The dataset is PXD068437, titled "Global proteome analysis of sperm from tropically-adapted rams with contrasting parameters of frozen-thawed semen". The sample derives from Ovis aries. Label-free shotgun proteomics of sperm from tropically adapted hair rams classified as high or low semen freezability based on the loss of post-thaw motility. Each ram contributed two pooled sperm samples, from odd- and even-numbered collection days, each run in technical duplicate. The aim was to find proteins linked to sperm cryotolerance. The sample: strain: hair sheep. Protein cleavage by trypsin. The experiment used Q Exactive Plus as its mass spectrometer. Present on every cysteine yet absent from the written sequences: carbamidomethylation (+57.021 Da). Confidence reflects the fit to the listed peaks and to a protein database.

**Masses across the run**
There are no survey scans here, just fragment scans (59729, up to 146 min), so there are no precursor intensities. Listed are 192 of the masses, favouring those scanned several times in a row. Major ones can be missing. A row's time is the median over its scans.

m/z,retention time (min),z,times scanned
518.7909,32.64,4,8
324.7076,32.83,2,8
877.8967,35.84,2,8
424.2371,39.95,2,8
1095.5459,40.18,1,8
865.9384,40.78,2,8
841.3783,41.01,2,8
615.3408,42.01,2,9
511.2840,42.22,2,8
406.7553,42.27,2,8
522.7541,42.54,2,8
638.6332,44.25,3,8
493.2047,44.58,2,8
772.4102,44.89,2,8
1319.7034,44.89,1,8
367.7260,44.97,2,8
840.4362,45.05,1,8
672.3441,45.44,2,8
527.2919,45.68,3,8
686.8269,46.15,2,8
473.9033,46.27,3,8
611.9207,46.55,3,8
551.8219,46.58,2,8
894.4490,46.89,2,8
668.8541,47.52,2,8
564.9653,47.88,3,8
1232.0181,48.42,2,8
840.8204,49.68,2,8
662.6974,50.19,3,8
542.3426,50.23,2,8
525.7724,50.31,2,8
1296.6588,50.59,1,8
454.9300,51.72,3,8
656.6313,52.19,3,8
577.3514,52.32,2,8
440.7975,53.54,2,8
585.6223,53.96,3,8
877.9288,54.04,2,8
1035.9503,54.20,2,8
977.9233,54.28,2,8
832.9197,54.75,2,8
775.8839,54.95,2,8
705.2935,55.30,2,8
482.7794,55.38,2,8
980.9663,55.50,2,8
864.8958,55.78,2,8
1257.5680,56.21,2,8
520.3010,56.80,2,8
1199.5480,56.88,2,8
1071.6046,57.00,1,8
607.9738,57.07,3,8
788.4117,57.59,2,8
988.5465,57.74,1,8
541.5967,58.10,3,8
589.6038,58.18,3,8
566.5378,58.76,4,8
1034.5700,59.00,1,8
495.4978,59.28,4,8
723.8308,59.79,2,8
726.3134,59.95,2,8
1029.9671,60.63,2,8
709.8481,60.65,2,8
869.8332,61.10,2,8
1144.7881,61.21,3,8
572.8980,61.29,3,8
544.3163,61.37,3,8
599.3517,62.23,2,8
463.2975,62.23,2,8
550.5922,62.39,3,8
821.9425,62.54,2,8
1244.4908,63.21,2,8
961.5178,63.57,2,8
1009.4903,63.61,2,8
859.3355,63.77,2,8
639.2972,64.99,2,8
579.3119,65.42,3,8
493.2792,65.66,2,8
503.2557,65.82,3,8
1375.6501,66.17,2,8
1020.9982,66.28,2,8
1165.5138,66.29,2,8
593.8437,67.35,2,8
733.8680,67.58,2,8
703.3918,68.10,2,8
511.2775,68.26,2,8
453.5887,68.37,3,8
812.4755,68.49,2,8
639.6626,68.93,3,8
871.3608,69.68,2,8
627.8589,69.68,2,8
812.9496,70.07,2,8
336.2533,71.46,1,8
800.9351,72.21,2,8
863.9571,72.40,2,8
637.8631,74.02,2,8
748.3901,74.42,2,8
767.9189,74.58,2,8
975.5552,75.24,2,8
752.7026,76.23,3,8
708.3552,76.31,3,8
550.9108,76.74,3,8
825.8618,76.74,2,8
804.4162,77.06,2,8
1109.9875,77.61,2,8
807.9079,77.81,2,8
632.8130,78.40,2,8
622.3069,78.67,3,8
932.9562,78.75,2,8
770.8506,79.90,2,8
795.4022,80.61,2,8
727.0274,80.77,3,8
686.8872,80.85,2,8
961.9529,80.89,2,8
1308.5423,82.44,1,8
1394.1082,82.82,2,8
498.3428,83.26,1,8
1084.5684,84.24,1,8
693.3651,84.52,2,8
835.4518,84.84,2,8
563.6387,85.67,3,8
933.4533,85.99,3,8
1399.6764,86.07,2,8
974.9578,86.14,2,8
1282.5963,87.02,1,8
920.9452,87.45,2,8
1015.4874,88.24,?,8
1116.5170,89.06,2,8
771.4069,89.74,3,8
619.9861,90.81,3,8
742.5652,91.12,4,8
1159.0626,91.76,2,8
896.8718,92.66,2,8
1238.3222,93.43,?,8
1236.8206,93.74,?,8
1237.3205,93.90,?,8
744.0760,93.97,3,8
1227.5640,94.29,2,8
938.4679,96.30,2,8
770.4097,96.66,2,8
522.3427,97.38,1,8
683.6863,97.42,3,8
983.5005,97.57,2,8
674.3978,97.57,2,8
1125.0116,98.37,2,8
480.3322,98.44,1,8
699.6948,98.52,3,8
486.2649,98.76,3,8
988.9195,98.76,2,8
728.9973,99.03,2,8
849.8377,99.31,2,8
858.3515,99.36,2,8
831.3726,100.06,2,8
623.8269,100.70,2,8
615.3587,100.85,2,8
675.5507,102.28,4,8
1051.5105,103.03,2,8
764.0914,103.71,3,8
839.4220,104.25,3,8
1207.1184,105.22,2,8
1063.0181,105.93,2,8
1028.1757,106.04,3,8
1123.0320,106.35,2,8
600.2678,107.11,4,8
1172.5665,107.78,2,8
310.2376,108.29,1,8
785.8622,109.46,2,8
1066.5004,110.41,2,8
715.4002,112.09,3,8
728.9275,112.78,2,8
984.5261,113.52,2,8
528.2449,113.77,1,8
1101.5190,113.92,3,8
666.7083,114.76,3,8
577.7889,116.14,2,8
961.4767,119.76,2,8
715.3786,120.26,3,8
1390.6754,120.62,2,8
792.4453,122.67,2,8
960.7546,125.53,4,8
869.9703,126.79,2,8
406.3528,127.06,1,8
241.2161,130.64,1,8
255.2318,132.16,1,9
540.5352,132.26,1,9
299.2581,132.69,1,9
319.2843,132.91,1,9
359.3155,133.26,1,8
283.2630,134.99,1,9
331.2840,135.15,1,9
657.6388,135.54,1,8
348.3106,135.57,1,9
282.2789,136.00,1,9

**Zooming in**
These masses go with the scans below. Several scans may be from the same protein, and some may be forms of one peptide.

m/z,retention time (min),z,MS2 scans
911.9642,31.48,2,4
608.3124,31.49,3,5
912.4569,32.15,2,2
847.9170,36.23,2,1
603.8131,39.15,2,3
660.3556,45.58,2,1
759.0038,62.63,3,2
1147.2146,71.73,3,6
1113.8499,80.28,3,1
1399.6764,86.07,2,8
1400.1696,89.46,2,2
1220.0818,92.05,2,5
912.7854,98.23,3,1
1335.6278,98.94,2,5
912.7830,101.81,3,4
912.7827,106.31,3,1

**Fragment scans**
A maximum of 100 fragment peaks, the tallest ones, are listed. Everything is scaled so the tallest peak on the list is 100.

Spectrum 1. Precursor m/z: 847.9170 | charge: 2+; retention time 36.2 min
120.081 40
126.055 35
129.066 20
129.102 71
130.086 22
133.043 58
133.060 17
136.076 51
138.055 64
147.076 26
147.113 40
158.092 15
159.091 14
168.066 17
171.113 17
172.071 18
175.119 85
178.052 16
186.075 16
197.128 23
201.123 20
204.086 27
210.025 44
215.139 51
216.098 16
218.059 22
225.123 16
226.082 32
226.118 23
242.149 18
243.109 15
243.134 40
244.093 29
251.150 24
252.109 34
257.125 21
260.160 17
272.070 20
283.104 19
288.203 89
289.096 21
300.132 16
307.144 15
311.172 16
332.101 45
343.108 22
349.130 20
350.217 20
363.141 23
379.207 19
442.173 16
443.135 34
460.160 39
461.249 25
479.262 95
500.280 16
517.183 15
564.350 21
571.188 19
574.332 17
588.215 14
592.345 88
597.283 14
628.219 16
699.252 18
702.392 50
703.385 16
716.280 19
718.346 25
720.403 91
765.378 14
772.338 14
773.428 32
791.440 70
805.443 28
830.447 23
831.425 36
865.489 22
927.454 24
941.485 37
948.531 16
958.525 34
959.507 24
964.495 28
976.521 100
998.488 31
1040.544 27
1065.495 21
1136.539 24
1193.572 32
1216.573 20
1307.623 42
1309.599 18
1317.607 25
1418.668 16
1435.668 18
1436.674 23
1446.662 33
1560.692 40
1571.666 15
Putative peptide: EIVHLQAGQCGNQIGA
Match confidence: 50%
Next best: EIVHIQAGQCGNQIGA (50%)
I/L variants: identical fragment masses.
Protein: Tubulin beta 4B class IVb (TUBB4B, A0AC11BR34)
Labelled peaks (top candidate):
m/z 129.066: y2-H2O
m/z 133.043: C(cam) immonium
m/z 147.076: y2
m/z 215.139: a2
m/z 225.123: b2-H2O
m/z 242.149: y3-H2O
m/z 243.134: b2
m/z 257.125: QAG internal
m/z 260.160: y3
m/z 300.132: GNQ internal
m/z 332.101: CGN internal
m/z 350.217: IVH internal
m/z 379.207: HLQ internal
m/z 460.160: QCGN internal
m/z 461.249: b4-H2O
m/z 479.262: b4
m/z 564.350: a5
m/z 574.332: b5-H2O
m/z 592.345: b5
m/z 702.392: b6-H2O
m/z 718.346: b13++
m/z 720.403: b6
m/z 773.428: b7-H2O
m/z 791.440: b7
m/z 830.447: b8-H2O
m/z 948.531: a9
m/z 976.521: b9
m/z 1193.572: b11
m/z 1216.573: y12
m/z 1307.623: b12
m/z 1435.668: b13
m/z 1436.674: b13 isotope

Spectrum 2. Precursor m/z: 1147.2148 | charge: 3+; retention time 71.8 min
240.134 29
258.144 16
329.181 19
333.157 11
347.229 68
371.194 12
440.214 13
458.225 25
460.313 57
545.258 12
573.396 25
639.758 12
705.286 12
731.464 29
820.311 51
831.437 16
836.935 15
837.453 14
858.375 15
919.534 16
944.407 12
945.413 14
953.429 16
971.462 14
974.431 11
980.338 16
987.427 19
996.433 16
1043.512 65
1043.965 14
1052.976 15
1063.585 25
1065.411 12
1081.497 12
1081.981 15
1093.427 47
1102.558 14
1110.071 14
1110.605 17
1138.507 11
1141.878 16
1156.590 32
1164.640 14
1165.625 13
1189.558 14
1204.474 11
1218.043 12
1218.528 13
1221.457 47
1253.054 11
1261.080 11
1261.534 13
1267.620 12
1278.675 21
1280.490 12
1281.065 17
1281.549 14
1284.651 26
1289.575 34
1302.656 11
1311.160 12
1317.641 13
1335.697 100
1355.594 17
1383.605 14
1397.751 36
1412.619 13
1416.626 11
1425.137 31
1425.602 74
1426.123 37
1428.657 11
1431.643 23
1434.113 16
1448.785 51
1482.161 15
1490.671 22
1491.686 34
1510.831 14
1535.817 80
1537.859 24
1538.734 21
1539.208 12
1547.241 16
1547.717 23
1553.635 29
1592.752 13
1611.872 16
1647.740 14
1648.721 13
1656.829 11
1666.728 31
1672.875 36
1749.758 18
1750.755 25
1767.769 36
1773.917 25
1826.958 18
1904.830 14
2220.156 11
Putative peptide: KEAESCDCLQGFQLTHSLGGGTGSGMGTLLISK
Match confidence: 99%
Protein: Tubulin beta 4B class IVb (TUBB4B, A0AC11BR34)
Labelled peaks:
m/z 240.134: b2-H2O
m/z 258.144: b2
m/z 329.181: b3
m/z 333.157: QGF internal
m/z 347.229: y3
m/z 440.214: b4-H2O
m/z 458.225: b4
m/z 460.313: y4
m/z 545.258: b5
m/z 573.396: y5
m/z 639.758: b11++
m/z 705.286: b6
m/z 731.464: y7
m/z 820.311: b7
m/z 836.935: y18++
m/z 919.534: y9
m/z 944.407: b16-NH3++
m/z 980.338: b8
m/z 987.427: b17-H2O++
m/z 996.433: b17++
m/z 1043.965: b18-H2O++
m/z 1052.976: b18++
m/z 1063.585: y11
m/z 1081.497: b19++
m/z 1093.427: b9
m/z 1110.071: y23++
m/z 1138.507: b21++
m/z 1164.640: y12
m/z 1204.474: b10-NH3
m/z 1261.080: b24++
m/z 1278.675: y14
m/z 1281.065: b25-NH3++
m/z 1289.575: b25++
m/z 1335.697: y15
m/z 1383.605: b27++
m/z 1425.137: b28-H2O++
m/z 1425.602: b12
m/z 1434.113: b28++
m/z 1448.785: y16
m/z 1482.161: b29-NH3++
m/z 1490.671: b29++
m/z 1491.686: y29++
m/z 1535.817: y17
m/z 1547.241: y30-H2O++
m/z 1547.717: y30-NH3++
m/z 1553.635: b13
m/z 1647.740: y32-NH3++
m/z 1648.721: b14-H2O
m/z 1666.728: b14
m/z 1672.875: y18
m/z 1749.758: b15-H2O
m/z 1750.755: b15-NH3
m/z 1767.769: b15
m/z 1773.917: y19
m/z 1904.830: b16

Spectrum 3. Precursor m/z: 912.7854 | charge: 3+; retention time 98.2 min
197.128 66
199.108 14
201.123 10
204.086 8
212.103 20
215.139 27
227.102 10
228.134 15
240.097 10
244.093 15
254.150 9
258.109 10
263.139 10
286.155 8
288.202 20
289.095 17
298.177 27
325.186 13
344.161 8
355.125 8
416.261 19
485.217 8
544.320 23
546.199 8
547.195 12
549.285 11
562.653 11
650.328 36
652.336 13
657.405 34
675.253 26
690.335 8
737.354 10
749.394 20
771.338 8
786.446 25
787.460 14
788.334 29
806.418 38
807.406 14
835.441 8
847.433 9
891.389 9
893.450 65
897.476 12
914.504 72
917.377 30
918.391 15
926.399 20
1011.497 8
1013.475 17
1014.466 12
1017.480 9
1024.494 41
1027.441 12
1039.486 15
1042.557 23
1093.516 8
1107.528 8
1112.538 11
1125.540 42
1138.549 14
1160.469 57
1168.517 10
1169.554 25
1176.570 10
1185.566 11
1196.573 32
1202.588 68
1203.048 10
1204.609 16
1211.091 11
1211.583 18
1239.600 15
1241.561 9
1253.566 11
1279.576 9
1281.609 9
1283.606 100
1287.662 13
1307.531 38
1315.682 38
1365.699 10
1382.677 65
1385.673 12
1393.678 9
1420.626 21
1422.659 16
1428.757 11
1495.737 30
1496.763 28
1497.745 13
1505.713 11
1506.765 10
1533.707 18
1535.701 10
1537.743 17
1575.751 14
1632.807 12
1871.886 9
Putative peptide: LTTPT(fo)YGDLNHLVSATMSGVTTCLR
Match confidence: 75%
Next best: something else (25%)
Protein: Tubulin beta 4B class IVb (TUBB4B, A0AC11BR34), if the peptide is right
Labelled peaks:
m/z 197.128: b2-H2O
m/z 215.139: b2
m/z 288.202: y2
m/z 298.177: b3-H2O
m/z 549.285: y4
m/z 650.328: y5
m/z 749.394: y6
m/z 806.418: y7
m/z 893.450: y8
m/z 1024.494: y9
m/z 1107.528: y10-H2O
m/z 1125.540: y10
m/z 1196.573: y11
m/z 1211.091: y22++
m/z 1211.583: y22++ isotope
m/z 1281.609: b24++
m/z 1283.606: y12
m/z 1382.677: y13
m/z 1632.807: y15

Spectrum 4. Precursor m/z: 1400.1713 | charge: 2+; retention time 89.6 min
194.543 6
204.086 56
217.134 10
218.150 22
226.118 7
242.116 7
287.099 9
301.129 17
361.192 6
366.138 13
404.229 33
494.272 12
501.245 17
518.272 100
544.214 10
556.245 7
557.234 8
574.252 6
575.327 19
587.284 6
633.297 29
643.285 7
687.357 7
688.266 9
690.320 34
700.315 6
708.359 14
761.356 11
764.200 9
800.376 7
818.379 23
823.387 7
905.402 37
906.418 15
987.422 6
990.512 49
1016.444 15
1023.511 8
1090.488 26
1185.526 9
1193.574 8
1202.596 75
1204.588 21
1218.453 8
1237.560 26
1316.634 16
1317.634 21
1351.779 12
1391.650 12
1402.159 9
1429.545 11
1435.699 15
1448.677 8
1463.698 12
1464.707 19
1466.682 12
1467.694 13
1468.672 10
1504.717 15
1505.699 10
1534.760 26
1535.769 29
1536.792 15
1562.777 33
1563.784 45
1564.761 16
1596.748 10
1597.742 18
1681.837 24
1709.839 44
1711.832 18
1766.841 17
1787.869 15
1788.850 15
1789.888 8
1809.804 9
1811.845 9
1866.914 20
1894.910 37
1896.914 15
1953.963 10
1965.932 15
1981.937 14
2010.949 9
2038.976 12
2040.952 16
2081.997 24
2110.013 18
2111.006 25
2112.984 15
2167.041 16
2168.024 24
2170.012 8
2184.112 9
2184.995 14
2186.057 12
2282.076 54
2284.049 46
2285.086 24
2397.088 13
Putative peptide: SGPFGQIFRPDNFVFGQSGAGN(deam)NWAK
Match confidence: 99%
Protein: Tubulin beta 4B class IVb (TUBB4B, A0AC11BR34)
Labelled peaks:
m/z 218.150: y2
m/z 242.116: b3
m/z 287.099: GN(deam)N internal
m/z 301.129: NW internal
m/z 404.229: y3
m/z 501.245: y4-NH3
m/z 518.272: y4
m/z 556.245: b6-H2O
m/z 557.234: b6-NH3
m/z 574.252: b6
m/z 633.297: y5
m/z 690.320: y6
m/z 761.356: y7
m/z 818.379: y8
m/z 905.402: y9
m/z 990.512: b9
m/z 1016.444: y10-NH3
m/z 1090.488: y11
m/z 1202.596: b11
m/z 1237.560: y12
m/z 1316.634: b12
m/z 1317.634: b12 isotope
m/z 1391.650: parent-NH3++
m/z 1463.698: b13
m/z 1464.707: b13 isotope
m/z 1466.682: y14-NH3
m/z 1467.694: y14-NH3 isotope
m/z 1562.777: b14
m/z 1563.784: b14 isotope
m/z 1597.742: y15
m/z 1681.837: a15
m/z 1709.839: b15
m/z 1766.841: b16
m/z 1809.804: y17
m/z 1866.914: a17
m/z 1894.910: b17
m/z 1953.963: a18
m/z 1965.932: y18
m/z 1981.937: b18
m/z 2038.976: b19
m/z 2110.013: b20
m/z 2111.006: b20 isotope
m/z 2112.984: y19
m/z 2167.041: b21
m/z 2282.076: b22

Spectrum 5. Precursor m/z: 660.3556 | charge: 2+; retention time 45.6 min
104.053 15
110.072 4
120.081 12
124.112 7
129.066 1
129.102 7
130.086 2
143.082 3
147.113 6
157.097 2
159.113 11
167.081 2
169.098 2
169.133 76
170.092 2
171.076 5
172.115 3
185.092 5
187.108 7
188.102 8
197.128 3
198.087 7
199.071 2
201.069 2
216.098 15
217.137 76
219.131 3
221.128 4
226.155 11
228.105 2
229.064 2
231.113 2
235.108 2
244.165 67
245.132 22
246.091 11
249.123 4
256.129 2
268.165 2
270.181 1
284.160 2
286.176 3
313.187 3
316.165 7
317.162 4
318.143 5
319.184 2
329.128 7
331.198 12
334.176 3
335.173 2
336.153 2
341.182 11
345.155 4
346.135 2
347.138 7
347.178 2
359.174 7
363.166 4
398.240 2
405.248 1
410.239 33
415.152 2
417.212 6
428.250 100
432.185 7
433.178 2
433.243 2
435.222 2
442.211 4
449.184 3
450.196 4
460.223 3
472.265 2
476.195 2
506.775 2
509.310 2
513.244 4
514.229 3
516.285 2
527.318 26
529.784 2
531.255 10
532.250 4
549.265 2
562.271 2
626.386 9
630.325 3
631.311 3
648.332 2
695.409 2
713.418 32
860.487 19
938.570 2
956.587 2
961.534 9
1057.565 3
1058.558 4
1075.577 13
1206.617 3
Putative peptide: IMNTFSVVPSPK
Match confidence: 99%
Protein: Tubulin beta 4B class IVb (TUBB4B, A0AC11BR34)
Labelled peaks:
m/z 104.053: M immonium
m/z 120.081: F immonium
m/z 129.102: y1-H2O
m/z 130.086: y1-NH3
m/z 147.113: y1
m/z 157.097: PS-CO internal
m/z 159.113: SV-CO internal
m/z 167.081: PS-H2O internal
m/z 169.098: SV-H2O internal
m/z 169.133: VP-CO internal
m/z 185.092: PS internal
m/z 187.108: SV internal
m/z 188.102: NT-CO internal
m/z 197.128: VP internal
m/z 198.087: NT-H2O internal
m/z 216.098: NT internal
m/z 217.137: a2
m/z 221.128: TF-CO internal
m/z 226.155: y2-H2O
m/z 231.113: TF-H2O internal
m/z 235.108: FS internal
m/z 244.165: y2
m/z 245.132: b2
m/z 246.091: MN internal
m/z 249.123: TF internal
m/z 268.165: SVV-H2O internal
m/z 284.160: VPS internal
m/z 286.176: SVV internal
m/z 313.187: y3-H2O
m/z 316.165: FSV-H2O internal
m/z 318.143: TFS-H2O internal
m/z 329.128: MNT-H2O internal
m/z 331.198: y3
m/z 334.176: FSV internal
m/z 336.153: TFS internal
m/z 345.155: NTF-H2O internal
m/z 347.138: MNT internal
m/z 359.174: b3
m/z 363.166: NTF internal
m/z 410.239: y4-H2O
m/z 428.250: y4
m/z 433.243: FSVV internal
m/z 435.222: TFSV internal
m/z 442.211: b4-H2O
m/z 450.196: NTFS internal
m/z 460.223: b4
m/z 472.265: y9-H2O++
m/z 509.310: y5-H2O
m/z 527.318: y5
m/z 529.784: y10-NH3++
m/z 626.386: y6
m/z 695.409: y7-H2O
m/z 713.418: y7
m/z 860.487: y8
m/z 961.534: y9
m/z 1057.565: y10-H2O
m/z 1058.558: y10-NH3
m/z 1075.577: y10
m/z 1206.617: y11

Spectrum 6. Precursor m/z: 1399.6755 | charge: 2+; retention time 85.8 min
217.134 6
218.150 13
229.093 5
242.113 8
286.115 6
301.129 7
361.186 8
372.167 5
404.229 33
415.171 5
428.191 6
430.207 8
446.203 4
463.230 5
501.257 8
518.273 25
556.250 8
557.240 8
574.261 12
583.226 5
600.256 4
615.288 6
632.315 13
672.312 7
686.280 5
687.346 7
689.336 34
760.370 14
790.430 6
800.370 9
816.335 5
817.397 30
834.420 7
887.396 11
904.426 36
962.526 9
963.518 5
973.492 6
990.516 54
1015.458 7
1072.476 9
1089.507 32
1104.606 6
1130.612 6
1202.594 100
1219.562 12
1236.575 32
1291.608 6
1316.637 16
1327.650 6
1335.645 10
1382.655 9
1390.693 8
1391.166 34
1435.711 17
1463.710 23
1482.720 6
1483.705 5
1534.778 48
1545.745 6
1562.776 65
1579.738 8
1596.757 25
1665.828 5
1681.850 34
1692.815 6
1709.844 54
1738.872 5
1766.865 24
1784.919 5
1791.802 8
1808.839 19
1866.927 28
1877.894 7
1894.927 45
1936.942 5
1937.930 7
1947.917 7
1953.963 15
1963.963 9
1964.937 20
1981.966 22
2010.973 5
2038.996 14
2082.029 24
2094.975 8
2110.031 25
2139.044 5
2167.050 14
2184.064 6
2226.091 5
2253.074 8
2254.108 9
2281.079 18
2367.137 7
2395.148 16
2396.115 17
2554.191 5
Compared with scan 4, the neutral mass is about 0.99 Da lighter. Recurring here: scan 4's b17, b18, b19, b20, b21, y2, y3 and y4. Shifted by that mass: that scan's b22 to 2281.079, y5 to 632.315, y6 to 689.336, y7 to 760.370, y8 to 817.397.
Putative peptide: SGPFGQIFRPDNFVFGQSGAGNNWAK
Match confidence: 99%
Protein: Tubulin beta 4B class IVb (TUBB4B, A0AC11BR34)
Labelled peaks:
m/z 218.150: y2
m/z 229.093: NN internal
m/z 242.113: b3
m/z 286.115: GNN internal
m/z 301.129: NW internal
m/z 361.186: NFV internal
m/z 372.167: NWA internal
m/z 404.229: y3
m/z 415.171: NNW internal
m/z 428.191: b5-H2O
m/z 430.207: PFGQ internal
m/z 446.203: b5
m/z 518.273: y4
m/z 556.250: b6-H2O
m/z 557.240: b6-NH3
m/z 574.261: b6
m/z 615.288: y5-NH3
m/z 632.315: y5
m/z 672.312: y6-NH3
m/z 687.346: b7
m/z 689.336: y6
m/z 760.370: y7
m/z 800.370: y8-NH3
m/z 817.397: y8
m/z 834.420: b8
m/z 887.396: y9-NH3
m/z 904.426: y9
m/z 962.526: a9
m/z 973.492: b9-NH3
m/z 990.516: b9
m/z 1015.458: y10-NH3
m/z 1072.476: y11-NH3
m/z 1089.507: y11
m/z 1202.594: b11
m/z 1236.575: y12
m/z 1316.637: b12
m/z 1327.650: y24++
m/z 1335.645: y13
m/z 1391.166: parent-NH3++
m/z 1435.711: a13
m/z 1463.710: b13
m/z 1482.720: y14
m/z 1534.778: a14
m/z 1545.745: b14-NH3
m/z 1562.776: b14
m/z 1579.738: y15-NH3
m/z 1596.757: y15
m/z 1681.850: a15
m/z 1692.815: b15-NH3
m/z 1709.844: b15
m/z 1738.872: a16
m/z 1766.865: b16
m/z 1791.802: y17-NH3
m/z 1808.839: y17
m/z 1866.927: a17
m/z 1877.894: b17-NH3
m/z 1894.927: b17
m/z 1947.917: y18-NH3
m/z 1953.963: a18
m/z 1963.963: b18-H2O
m/z 1964.937: y18
m/z 1981.966: b18
m/z 2010.973: a19
m/z 2038.996: b19
m/z 2082.029: a20
m/z 2094.975: y19-NH3
m/z 2110.031: b20
m/z 2139.044: a21
m/z 2167.050: b21
m/z 2253.074: a22
m/z 2281.079: b22

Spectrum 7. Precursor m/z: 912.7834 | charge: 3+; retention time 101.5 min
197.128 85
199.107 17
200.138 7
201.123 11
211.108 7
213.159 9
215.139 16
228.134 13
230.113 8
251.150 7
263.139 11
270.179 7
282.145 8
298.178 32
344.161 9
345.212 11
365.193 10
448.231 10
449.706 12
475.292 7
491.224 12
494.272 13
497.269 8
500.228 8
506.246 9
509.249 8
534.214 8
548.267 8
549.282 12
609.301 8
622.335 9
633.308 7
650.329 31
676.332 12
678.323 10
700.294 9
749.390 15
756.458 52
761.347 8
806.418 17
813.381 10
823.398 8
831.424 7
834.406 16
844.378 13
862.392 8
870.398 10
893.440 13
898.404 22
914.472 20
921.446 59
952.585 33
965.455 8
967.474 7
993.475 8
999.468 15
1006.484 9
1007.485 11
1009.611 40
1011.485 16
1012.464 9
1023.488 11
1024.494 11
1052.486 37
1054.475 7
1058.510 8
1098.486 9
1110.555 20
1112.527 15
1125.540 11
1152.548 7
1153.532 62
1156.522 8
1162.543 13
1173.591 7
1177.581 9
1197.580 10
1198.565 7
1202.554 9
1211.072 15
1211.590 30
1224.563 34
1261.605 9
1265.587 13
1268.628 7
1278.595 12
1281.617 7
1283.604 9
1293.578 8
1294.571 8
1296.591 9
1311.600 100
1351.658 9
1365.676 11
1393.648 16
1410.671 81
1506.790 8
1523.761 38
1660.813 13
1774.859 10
Putative peptide: LTTPTYGDLNHLVSATMS(fo)GVTTCLR
Match confidence: 85%
Next best: something else (15%)
Protein: Tubulin beta 4B class IVb (TUBB4B, A0AC11BR34)
Labelled peaks:
m/z 197.128: b2-H2O
m/z 199.107: TP internal
m/z 200.138: LN-CO internal
m/z 201.123: VT internal
m/z 213.159: LV internal
m/z 215.139: b2
m/z 228.134: LN internal
m/z 251.150: HL internal
m/z 298.178: b3-H2O
m/z 365.193: LNH internal
m/z 448.231: y3
m/z 549.282: y4
m/z 633.308: y5-NH3
m/z 650.329: y5
m/z 749.390: y6
m/z 806.418: y7
m/z 921.446: y8
m/z 993.475: y18-NH3++
m/z 1052.486: y9
m/z 1058.510: b10-H2O
m/z 1153.532: y10
m/z 1162.543: y21++
m/z 1211.072: y22++
m/z 1224.563: y11
m/z 1261.605: y23++
m/z 1281.617: b24++
m/z 1294.571: y12-NH3
m/z 1311.600: y12
m/z 1393.648: y13-NH3
m/z 1410.671: y13
m/z 1523.761: y14
m/z 1660.813: y15
m/z 1774.859: y16

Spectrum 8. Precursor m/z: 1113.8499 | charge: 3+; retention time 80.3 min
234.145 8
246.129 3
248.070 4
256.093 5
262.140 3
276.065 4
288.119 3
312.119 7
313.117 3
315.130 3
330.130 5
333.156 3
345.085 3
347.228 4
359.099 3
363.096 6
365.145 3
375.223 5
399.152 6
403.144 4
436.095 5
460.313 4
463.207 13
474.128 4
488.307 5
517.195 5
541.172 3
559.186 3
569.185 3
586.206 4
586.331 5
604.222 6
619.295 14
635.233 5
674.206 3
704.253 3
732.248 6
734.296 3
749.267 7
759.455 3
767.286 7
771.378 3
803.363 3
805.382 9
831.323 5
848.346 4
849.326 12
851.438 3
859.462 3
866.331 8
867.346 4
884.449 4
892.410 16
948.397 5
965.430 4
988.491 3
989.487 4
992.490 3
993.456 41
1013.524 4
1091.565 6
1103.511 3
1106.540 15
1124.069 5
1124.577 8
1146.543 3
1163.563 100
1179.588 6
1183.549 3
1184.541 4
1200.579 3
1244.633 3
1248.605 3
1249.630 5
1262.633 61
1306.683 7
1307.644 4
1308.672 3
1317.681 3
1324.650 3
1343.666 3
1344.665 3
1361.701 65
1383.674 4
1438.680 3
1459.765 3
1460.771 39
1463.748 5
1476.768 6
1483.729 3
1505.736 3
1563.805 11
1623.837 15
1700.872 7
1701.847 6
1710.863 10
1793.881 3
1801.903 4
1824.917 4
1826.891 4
Putative peptide: EAESCDCLQGFQLTHSLGGGTGSGMGTLLIS(fo)K
Match confidence: 25%
Next best: EAESCDCLQGFQLTHSLGGGTGSGMGT(fo)LLISK (10%); something else (65%)
Localization is not certain.
Protein: Tubulin beta 4B class IVb (TUBB4B, A0AC11BR34), if the peptide is right
Labelled peaks (top candidate):
m/z 262.140: y2
m/z 312.119: b3-H2O
m/z 330.130: b3
m/z 375.223: y3
m/z 399.152: b4-H2O
m/z 488.307: y4
m/z 559.186: b5-H2O
m/z 674.206: b6-H2O
m/z 759.455: y7
m/z 1013.524: y21-NH3++
m/z 1091.565: y11
m/z 1124.069: y23++
m/z 1124.577: y23++ isotope
m/z 1179.588: y24-NH3++
m/z 1244.633: y25++
m/z 1249.630: y13
m/z 1306.683: y14
m/z 1324.650: y26++
m/z 1459.765: y16-NH3
m/z 1476.768: y16
m/z 1505.736: y29++
m/z 1563.805: y17
m/z 1700.872: y18
m/z 1801.903: y19

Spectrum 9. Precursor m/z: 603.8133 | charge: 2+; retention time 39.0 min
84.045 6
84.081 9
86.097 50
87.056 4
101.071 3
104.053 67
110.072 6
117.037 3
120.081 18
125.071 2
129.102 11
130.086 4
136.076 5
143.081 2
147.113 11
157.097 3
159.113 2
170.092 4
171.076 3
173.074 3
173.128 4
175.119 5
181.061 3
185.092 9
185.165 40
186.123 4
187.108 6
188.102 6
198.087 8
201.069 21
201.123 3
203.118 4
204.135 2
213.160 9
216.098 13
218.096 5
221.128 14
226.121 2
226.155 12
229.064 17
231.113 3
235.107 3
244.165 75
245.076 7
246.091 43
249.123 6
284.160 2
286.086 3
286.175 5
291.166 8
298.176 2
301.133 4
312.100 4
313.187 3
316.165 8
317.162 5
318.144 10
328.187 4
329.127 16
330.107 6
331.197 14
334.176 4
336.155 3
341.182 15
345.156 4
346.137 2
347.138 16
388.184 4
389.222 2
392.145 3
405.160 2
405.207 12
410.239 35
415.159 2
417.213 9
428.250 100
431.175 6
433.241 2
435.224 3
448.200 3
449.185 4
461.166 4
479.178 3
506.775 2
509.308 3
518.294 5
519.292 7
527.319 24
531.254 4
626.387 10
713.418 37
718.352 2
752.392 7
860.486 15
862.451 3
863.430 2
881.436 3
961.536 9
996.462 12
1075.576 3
Compared with scan 5, the neutral mass is about 113.08 Da lighter. The peaks in common include that scan's y3, y4, y5, y6, y7, y8, y9 and y10. Moved by the same mass: that scan's b3 to 246.091 (b2 here), b4 to 347.138 (b3 here).
Putative peptide: MNTFSVVPSPK
Match confidence: 99%
Protein: Tubulin beta 4B class IVb (TUBB4B, A0AC11BR34)
Labelled peaks:
m/z 84.081: K-NH3 immonium
m/z 87.056: N immonium
m/z 104.053: M immonium
m/z 120.081: F immonium
m/z 129.102: y1-H2O
m/z 130.086: y1-NH3
m/z 147.113: y1
m/z 157.097: PS-CO internal
m/z 159.113: SV-CO internal
m/z 185.092: PS internal
m/z 187.108: SV internal
m/z 188.102: NT-CO internal
m/z 198.087: NT-H2O internal
m/z 216.098: NT internal
m/z 218.096: a2
m/z 221.128: TF-CO internal
m/z 226.155: y2-H2O
m/z 229.064: b2-NH3
m/z 231.113: TF-H2O internal
m/z 235.107: FS internal
m/z 244.165: y2
m/z 246.091: b2
m/z 249.123: TF internal
m/z 284.160: VPS internal
m/z 286.175: SVV internal
m/z 313.187: y3-H2O
m/z 316.165: FSV-H2O internal
m/z 318.144: TFS-H2O internal
m/z 329.127: b3-H2O
m/z 331.197: y3
m/z 334.176: FSV internal
m/z 336.155: TFS internal
m/z 347.138: b3
m/z 410.239: y4-H2O
m/z 428.250: y4
m/z 433.241: FSVV internal
m/z 435.224: TFSV internal
m/z 509.308: y5-H2O
m/z 527.319: y5
m/z 626.387: y6
m/z 713.418: y7
m/z 860.486: y8
m/z 961.536: y9
m/z 1075.576: y10

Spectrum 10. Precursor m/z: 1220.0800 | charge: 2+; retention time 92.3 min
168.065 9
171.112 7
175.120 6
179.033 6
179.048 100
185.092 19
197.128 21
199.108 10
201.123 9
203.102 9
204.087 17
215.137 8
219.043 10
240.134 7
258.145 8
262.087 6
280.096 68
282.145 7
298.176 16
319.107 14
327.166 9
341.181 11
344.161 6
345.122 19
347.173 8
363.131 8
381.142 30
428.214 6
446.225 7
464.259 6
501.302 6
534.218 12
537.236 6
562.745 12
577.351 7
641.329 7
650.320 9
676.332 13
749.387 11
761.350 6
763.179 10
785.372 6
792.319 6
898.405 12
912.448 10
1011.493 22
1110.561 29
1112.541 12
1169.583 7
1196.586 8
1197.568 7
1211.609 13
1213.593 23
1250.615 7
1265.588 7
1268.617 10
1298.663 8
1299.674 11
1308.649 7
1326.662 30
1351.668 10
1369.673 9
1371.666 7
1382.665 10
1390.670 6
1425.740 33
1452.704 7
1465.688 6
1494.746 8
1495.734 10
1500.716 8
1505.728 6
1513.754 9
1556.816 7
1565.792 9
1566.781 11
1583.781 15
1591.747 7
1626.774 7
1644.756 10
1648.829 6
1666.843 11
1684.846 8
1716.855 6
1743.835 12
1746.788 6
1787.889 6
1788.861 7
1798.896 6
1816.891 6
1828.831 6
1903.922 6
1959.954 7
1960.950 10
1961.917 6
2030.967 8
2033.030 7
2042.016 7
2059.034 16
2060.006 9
Putative peptide: LTTPTYGDLNHLVSATMSGVTTC
Match confidence: 99%
Protein: Tubulin beta 4B class IVb (TUBB4B, A0AC11BR34)
Labelled peaks:
m/z 171.112: TP-CO internal
m/z 179.048: y1
m/z 185.092: TT-H2O internal
m/z 197.128: b2-H2O
m/z 199.108: TP internal
m/z 201.123: VT internal
m/z 203.102: TT internal
m/z 215.137: b2
m/z 240.134: VSA-H2O internal
m/z 258.145: VSA internal
m/z 262.087: y2-H2O
m/z 280.096: y2
m/z 298.176: b3-H2O
m/z 363.131: y3-H2O
m/z 381.142: y3
m/z 464.259: NHLV internal
m/z 534.218: PTYGD internal
m/z 537.236: y5
m/z 1213.593: b11
m/z 1298.663: a12
m/z 1299.674: a12 isotope
m/z 1308.649: b12-H2O
m/z 1326.662: b12
m/z 1425.740: b13
m/z 1494.746: b14-H2O
m/z 1495.734: b14-NH3
m/z 1565.792: b15-H2O
m/z 1566.781: b15-NH3
m/z 1583.781: b15
m/z 1666.843: b16-H2O
m/z 1684.846: b16
m/z 1798.896: b17-NH3
m/z 1959.954: b19
m/z 1960.950: b19 isotope
m/z 2042.016: b20-NH3
m/z 2059.034: b20

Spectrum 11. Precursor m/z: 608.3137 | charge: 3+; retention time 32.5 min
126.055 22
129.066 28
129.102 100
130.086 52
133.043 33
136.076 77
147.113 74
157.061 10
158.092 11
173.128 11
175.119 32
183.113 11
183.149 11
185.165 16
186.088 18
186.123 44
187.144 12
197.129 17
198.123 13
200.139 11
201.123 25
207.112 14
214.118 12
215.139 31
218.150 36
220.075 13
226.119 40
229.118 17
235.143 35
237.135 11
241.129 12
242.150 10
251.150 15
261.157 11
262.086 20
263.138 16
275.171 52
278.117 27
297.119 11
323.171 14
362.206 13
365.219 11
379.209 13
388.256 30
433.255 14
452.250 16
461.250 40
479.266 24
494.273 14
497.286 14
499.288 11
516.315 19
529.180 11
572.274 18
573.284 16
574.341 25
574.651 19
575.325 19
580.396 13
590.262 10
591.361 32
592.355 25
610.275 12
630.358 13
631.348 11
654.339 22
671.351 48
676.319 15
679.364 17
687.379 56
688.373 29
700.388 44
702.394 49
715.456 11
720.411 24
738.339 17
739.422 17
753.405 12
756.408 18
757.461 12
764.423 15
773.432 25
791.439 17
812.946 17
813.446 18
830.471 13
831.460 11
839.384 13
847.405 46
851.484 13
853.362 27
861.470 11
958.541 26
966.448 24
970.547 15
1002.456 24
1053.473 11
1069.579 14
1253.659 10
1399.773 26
Putative peptide: EIVHLQAGQCGNQIGAK
Match confidence: 50%
Next best: EIVHIQAGQCGNQIGAK (50%)
I/L variants: identical fragment masses.
Protein: Tubulin beta 4B class IVb (TUBB4B, A0AC11BR34)
Labelled peaks (top candidate):
m/z 129.102: y1-H2O
m/z 130.086: y1-NH3
m/z 133.043: C(cam) immonium
m/z 147.113: y1
m/z 200.139: y2-H2O
m/z 201.123: y2-NH3
m/z 215.139: a2
m/z 218.150: y2
m/z 242.150: IGA internal
m/z 275.171: y3
m/z 379.209: HLQ internal
m/z 388.256: y4
m/z 461.250: b4-H2O
m/z 479.266: b4
m/z 499.288: y5-NH3
m/z 516.315: y5
m/z 574.341: b5-H2O
m/z 630.358: y6
m/z 687.379: y7
m/z 702.394: b6-H2O
m/z 720.411: b6
m/z 773.432: b7-H2O
m/z 791.439: b7
m/z 847.405: y8

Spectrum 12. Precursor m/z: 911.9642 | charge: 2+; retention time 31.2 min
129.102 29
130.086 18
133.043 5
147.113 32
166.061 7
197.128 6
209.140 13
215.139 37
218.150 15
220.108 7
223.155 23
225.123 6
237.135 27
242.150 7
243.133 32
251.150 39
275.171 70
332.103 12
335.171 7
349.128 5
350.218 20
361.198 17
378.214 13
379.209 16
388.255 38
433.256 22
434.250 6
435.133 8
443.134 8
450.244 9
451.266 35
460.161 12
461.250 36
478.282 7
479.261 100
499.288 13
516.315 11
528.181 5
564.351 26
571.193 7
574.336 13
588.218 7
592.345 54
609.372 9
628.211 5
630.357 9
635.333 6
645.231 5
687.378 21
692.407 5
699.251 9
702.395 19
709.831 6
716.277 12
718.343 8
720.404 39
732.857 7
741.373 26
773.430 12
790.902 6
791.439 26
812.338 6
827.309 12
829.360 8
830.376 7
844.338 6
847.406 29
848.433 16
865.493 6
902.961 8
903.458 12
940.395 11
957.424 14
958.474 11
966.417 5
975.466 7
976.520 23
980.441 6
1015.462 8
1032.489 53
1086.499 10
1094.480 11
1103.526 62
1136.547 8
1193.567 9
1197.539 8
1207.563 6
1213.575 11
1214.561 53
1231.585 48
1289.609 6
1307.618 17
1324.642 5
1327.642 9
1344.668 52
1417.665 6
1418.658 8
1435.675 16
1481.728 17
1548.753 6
Putative peptide: EIVHLQAGQCGNQIGAK
Match confidence: 50%
Next best: EIVHIQAGQCGNQIGAK (50%)
I/L variants: identical fragment masses.
Protein: Tubulin beta 4B class IVb (TUBB4B, A0AC11BR34)
Labelled peaks (top candidate):
m/z 129.102: y1-H2O
m/z 130.086: y1-NH3
m/z 133.043: C(cam) immonium
m/z 147.113: y1
m/z 209.140: VH-CO internal
m/z 215.139: a2
m/z 218.150: y2
m/z 223.155: HL-CO internal
m/z 225.123: b2-H2O
m/z 237.135: VH internal
m/z 242.150: LQ internal
m/z 243.133: b2
m/z 251.150: HL internal
m/z 275.171: y3
m/z 332.103: CGN internal
m/z 350.218: IVH internal
m/z 379.209: HLQ internal
m/z 388.255: y4
m/z 450.244: HLQA internal
m/z 451.266: a4
m/z 460.161: QCGN internal
m/z 461.250: b4-H2O
m/z 479.261: b4
m/z 499.288: y5-NH3
m/z 516.315: y5
m/z 564.351: a5
m/z 574.336: b5-H2O
m/z 592.345: b5
m/z 630.357: y6
m/z 687.378: y7
m/z 692.407: a6
m/z 702.395: b6-H2O
m/z 709.831: b13-NH3++
m/z 718.343: b13++
m/z 720.404: b6
m/z 732.857: y14-NH3++
m/z 741.373: y14++
m/z 773.430: b7-H2O
m/z 790.902: y15++
m/z 791.439: b7
m/z 830.376: y8-NH3
m/z 847.406: y8
m/z 902.961: parent-H2O++
m/z 903.458: parent-NH3++
m/z 975.466: y9
m/z 976.520: b9
m/z 1015.462: y10-NH3
m/z 1032.489: y10
m/z 1086.499: y11-NH3
m/z 1103.526: y11
m/z 1136.547: b10
m/z 1193.567: b11
m/z 1214.561: y12-NH3
m/z 1231.585: y12
m/z 1289.609: b12-H2O
m/z 1307.618: b12
m/z 1327.642: y13-NH3
m/z 1344.668: y13
m/z 1417.665: b13-H2O
m/z 1418.658: b13-NH3
m/z 1435.675: b13
m/z 1481.728: y14
m/z 1548.753: b14

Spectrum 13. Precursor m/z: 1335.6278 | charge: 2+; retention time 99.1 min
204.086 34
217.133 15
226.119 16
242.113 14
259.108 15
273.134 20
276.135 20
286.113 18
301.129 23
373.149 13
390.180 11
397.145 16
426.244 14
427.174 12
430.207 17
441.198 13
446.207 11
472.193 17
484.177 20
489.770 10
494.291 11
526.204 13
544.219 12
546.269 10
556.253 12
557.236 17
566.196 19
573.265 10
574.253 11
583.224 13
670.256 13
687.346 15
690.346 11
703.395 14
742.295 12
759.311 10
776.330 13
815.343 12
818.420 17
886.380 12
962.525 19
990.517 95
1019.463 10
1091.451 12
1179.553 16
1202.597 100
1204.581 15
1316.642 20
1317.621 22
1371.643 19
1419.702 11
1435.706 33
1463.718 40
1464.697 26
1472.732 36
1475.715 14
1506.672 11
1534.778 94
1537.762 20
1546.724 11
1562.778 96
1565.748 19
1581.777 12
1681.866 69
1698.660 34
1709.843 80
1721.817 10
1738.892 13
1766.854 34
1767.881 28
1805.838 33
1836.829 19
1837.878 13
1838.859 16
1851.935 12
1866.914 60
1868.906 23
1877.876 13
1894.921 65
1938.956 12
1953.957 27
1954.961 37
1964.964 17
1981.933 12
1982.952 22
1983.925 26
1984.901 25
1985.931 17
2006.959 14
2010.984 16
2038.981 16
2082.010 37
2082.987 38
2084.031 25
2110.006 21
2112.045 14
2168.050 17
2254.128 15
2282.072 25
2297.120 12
Relative to scan 6, the neutral mass is about 128.10 Da lighter. The peaks in common include scan 6's b13, b14, b15, b16, b17, b18, b19 and b20. Moved by the same mass: that scan's y3 to 276.135 (y2 here), y4 to 390.180 (y3 here), y9 to 776.330 (y8 here), y18 to 1836.829 (y17 here).
Putative peptide: SGPFGQIFRPDNFVFGQSGAGNNWA
Match confidence: 99%
Protein: Tubulin beta 4B class IVb (TUBB4B, A0AC11BR34)
Labelled peaks:
m/z 242.113: b3
m/z 276.135: y2
m/z 286.113: GNN internal
m/z 373.149: y3-NH3
m/z 390.180: y3
m/z 430.207: PFGQ internal
m/z 446.207: b5
m/z 472.193: GNNW internal
m/z 544.219: y5-NH3
m/z 546.269: a6
m/z 556.253: b6-H2O
m/z 557.236: b6-NH3
m/z 573.265: PDNFV internal
m/z 574.253: b6
m/z 687.346: b7
m/z 759.311: y8-NH3
m/z 776.330: y8
m/z 886.380: y9-H2O
m/z 962.525: a9
m/z 990.517: b9
m/z 1091.451: y11-NH3
m/z 1202.597: b11
m/z 1316.642: b12
m/z 1435.706: a13
m/z 1463.718: b13
m/z 1534.778: a14
m/z 1562.778: b14
m/z 1709.843: b15
m/z 1766.854: b16
m/z 1836.829: y17
m/z 1877.876: b17-NH3
m/z 1894.921: b17
m/z 1953.957: a18
m/z 1954.961: a18 isotope
m/z 1964.964: b18-NH3
m/z 1981.933: b18
m/z 1982.952: b18 isotope
m/z 1983.925: y18
m/z 2010.984: a19
m/z 2038.981: b19
m/z 2082.010: a20
m/z 2110.006: b20
m/z 2282.072: y21

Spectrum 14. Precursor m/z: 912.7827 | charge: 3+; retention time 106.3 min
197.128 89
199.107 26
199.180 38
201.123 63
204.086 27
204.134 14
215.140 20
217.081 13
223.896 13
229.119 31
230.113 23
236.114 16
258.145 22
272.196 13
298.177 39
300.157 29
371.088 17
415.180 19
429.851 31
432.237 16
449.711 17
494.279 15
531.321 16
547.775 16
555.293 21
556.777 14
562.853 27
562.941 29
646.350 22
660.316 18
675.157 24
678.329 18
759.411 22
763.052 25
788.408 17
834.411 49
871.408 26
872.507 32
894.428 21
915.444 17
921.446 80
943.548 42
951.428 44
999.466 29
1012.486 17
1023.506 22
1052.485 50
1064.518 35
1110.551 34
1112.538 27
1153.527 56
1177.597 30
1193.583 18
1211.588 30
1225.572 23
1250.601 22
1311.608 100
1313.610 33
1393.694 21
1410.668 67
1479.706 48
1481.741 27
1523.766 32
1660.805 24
Putative peptide: LTTPTYGDLNHLVSATMSGVT(fo)TCLR
Match confidence: 20%
Next best: LTTPTYGDLNHLVSATMSGVTT(fo)CLR (20%); something else (60%)
Localization is not certain.
Protein: Tubulin beta 4B class IVb (TUBB4B, A0AC11BR34), if the peptide is right
Labelled peaks (top candidate):
m/z 197.128: b2-H2O
m/z 215.140: b2
m/z 258.145: VSA internal
m/z 298.177: b3-H2O
m/z 300.157: TTP internal
m/z 660.316: y5-H2O
m/z 678.329: y5
m/z 834.411: y7
m/z 921.446: y8
m/z 1052.485: y9
m/z 1153.527: y10
m/z 1311.608: y12
m/z 1410.668: y13
m/z 1523.766: y14
m/z 1660.805: y15

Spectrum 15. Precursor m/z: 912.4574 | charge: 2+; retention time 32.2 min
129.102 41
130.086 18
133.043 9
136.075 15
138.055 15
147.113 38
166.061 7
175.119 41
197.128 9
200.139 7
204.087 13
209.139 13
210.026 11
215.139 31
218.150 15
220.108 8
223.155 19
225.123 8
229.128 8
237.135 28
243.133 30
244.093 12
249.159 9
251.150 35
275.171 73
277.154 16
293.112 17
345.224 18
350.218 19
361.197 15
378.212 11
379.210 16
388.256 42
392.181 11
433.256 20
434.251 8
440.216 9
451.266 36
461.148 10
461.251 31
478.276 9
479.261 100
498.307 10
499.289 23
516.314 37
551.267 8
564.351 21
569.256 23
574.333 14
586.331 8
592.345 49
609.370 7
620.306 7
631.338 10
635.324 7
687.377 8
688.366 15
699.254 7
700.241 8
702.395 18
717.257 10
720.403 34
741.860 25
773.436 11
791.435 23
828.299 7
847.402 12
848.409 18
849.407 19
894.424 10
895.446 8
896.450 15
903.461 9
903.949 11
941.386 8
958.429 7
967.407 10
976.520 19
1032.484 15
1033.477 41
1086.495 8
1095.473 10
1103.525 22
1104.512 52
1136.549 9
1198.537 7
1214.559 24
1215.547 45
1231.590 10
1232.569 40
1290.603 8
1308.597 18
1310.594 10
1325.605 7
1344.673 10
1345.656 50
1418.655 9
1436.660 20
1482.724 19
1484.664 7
Putative peptide: EIVHLQAGQCGN(deam)QIGAK
Match confidence: 50%
Next best: EIVHIQAGQCGN(deam)QIGAK (50%)
I/L variants: identical fragment masses.
Protein: Tubulin beta 4B class IVb (TUBB4B, A0AC11BR34)
Labelled peaks (top candidate):
m/z 129.102: y1-H2O
m/z 130.086: y1-NH3
m/z 133.043: C(cam) immonium
m/z 147.113: y1
m/z 200.139: y2-H2O
m/z 209.139: VH-CO internal
m/z 215.139: a2
m/z 218.150: y2
m/z 223.155: HL-CO internal
m/z 225.123: b2-H2O
m/z 237.135: VH internal
m/z 243.133: b2
m/z 244.093: N(deam)Q internal
m/z 251.150: HL internal
m/z 275.171: y3
m/z 350.218: IVH internal
m/z 379.210: HLQ internal
m/z 388.256: y4
m/z 451.266: a4
m/z 461.148: QCGN(deam) internal
m/z 461.251: b4-H2O
m/z 478.276: VHLQ internal
m/z 479.261: b4
m/z 499.289: y5-NH3
m/z 516.314: y5
m/z 564.351: a5
m/z 574.333: b5-H2O
m/z 592.345: b5
m/z 631.338: y6
m/z 688.366: y7
m/z 702.395: b6-H2O
m/z 720.403: b6
m/z 741.860: y14++
m/z 773.436: b7-H2O
m/z 791.435: b7
m/z 903.949: parent-NH3++
m/z 976.520: b9
m/z 1033.477: y10
m/z 1104.512: y11
m/z 1136.549: b10
m/z 1215.547: y12-NH3
m/z 1232.569: y12
m/z 1308.597: b12
m/z 1345.656: y13
m/z 1418.655: b13-H2O
m/z 1436.660: b13
m/z 1482.724: y14

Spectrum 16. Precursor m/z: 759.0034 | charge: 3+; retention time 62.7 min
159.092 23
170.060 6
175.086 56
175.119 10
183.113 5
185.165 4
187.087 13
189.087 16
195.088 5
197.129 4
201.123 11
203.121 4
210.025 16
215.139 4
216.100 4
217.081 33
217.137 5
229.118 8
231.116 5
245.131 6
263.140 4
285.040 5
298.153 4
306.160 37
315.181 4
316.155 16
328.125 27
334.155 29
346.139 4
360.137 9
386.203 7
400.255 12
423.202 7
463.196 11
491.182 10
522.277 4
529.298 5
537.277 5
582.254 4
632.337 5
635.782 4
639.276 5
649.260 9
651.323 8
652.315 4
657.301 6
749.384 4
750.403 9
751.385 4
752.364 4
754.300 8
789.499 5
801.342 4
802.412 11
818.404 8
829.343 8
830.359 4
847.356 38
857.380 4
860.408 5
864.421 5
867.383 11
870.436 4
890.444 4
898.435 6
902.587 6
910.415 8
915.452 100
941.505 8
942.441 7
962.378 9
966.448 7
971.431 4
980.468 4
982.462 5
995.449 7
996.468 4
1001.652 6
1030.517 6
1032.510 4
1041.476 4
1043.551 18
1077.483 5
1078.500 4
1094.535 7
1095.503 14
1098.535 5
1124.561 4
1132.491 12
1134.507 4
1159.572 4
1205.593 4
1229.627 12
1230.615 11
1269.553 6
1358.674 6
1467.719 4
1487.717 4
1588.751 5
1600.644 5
Putative peptide: FWEVISDEHGIDPTGTYHGD
Match confidence: 99%
Protein: Tubulin beta 4B class IVb (TUBB4B, A0AC11BR34)
Labelled peaks:
m/z 159.092: W immonium
m/z 306.160: a2
m/z 328.125: y3
m/z 334.155: b2
m/z 423.202: HGID internal
m/z 463.196: b3
m/z 491.182: y4
m/z 649.260: y6
m/z 657.301: b11++
m/z 829.343: y8-H2O
m/z 847.356: y8
m/z 857.380: y16++
m/z 962.378: y9
m/z 971.431: y18++
m/z 1132.491: y11
m/z 1269.553: y12
m/z 1600.644: y15

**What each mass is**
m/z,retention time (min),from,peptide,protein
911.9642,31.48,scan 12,EIVHLQAGQCGNQIGAK (I or L uncertain),TUBB4B
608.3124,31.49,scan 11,EIVHLQAGQCGNQIGAK (I or L uncertain),TUBB4B
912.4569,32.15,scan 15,EIVHLQAGQCGN(deam)QIGAK (I or L uncertain),TUBB4B
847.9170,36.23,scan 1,EIVHLQAGQCGNQIGA (I or L uncertain),TUBB4B
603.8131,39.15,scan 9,MNTFSVVPSPK,TUBB4B
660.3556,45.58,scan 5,IMNTFSVVPSPK,TUBB4B
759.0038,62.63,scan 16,FWEVISDEHGIDPTGTYHGD,TUBB4B
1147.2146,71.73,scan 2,KEAESCDCLQGFQLTHSLGGGTGSGMGTLLISK,TUBB4B
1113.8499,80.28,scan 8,EAESCDCLQGFQLTHSLGGGTGSGMGTLLIS(fo)K (only a guess),"TUBB4B, if the peptide is right"
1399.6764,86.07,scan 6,SGPFGQIFRPDNFVFGQSGAGNNWAK,TUBB4B
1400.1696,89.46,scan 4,SGPFGQIFRPDNFVFGQSGAGN(deam)NWAK,TUBB4B
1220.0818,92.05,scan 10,LTTPTYGDLNHLVSATMSGVTTC,TUBB4B
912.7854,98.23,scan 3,LTTPT(fo)YGDLNHLVSATMSGVTTCLR (uncertain),"TUBB4B, if the peptide is right"
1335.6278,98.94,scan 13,SGPFGQIFRPDNFVFGQSGAGNNWA,TUBB4B
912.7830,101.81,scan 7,LTTPTYGDLNHLVSATMS(fo)GVTTCLR,TUBB4B
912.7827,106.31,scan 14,LTTPTYGDLNHLVSATMSGVT(fo)TCLR (only a guess),"TUBB4B, if the peptide is right"

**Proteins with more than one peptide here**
- Scans 1, 2, 4, 5, 6, 7, 9, 10, 11, 12, 13, 15 and 16: 10 peptides of Tubulin beta 4B class IVb (TUBB4B, A0AC11BR34). These scans cover residues 80-116, 155-180, 199-231, 240-251 and 294-318 of its 522 residues. Scans 3, 8 and 14 may belong here too.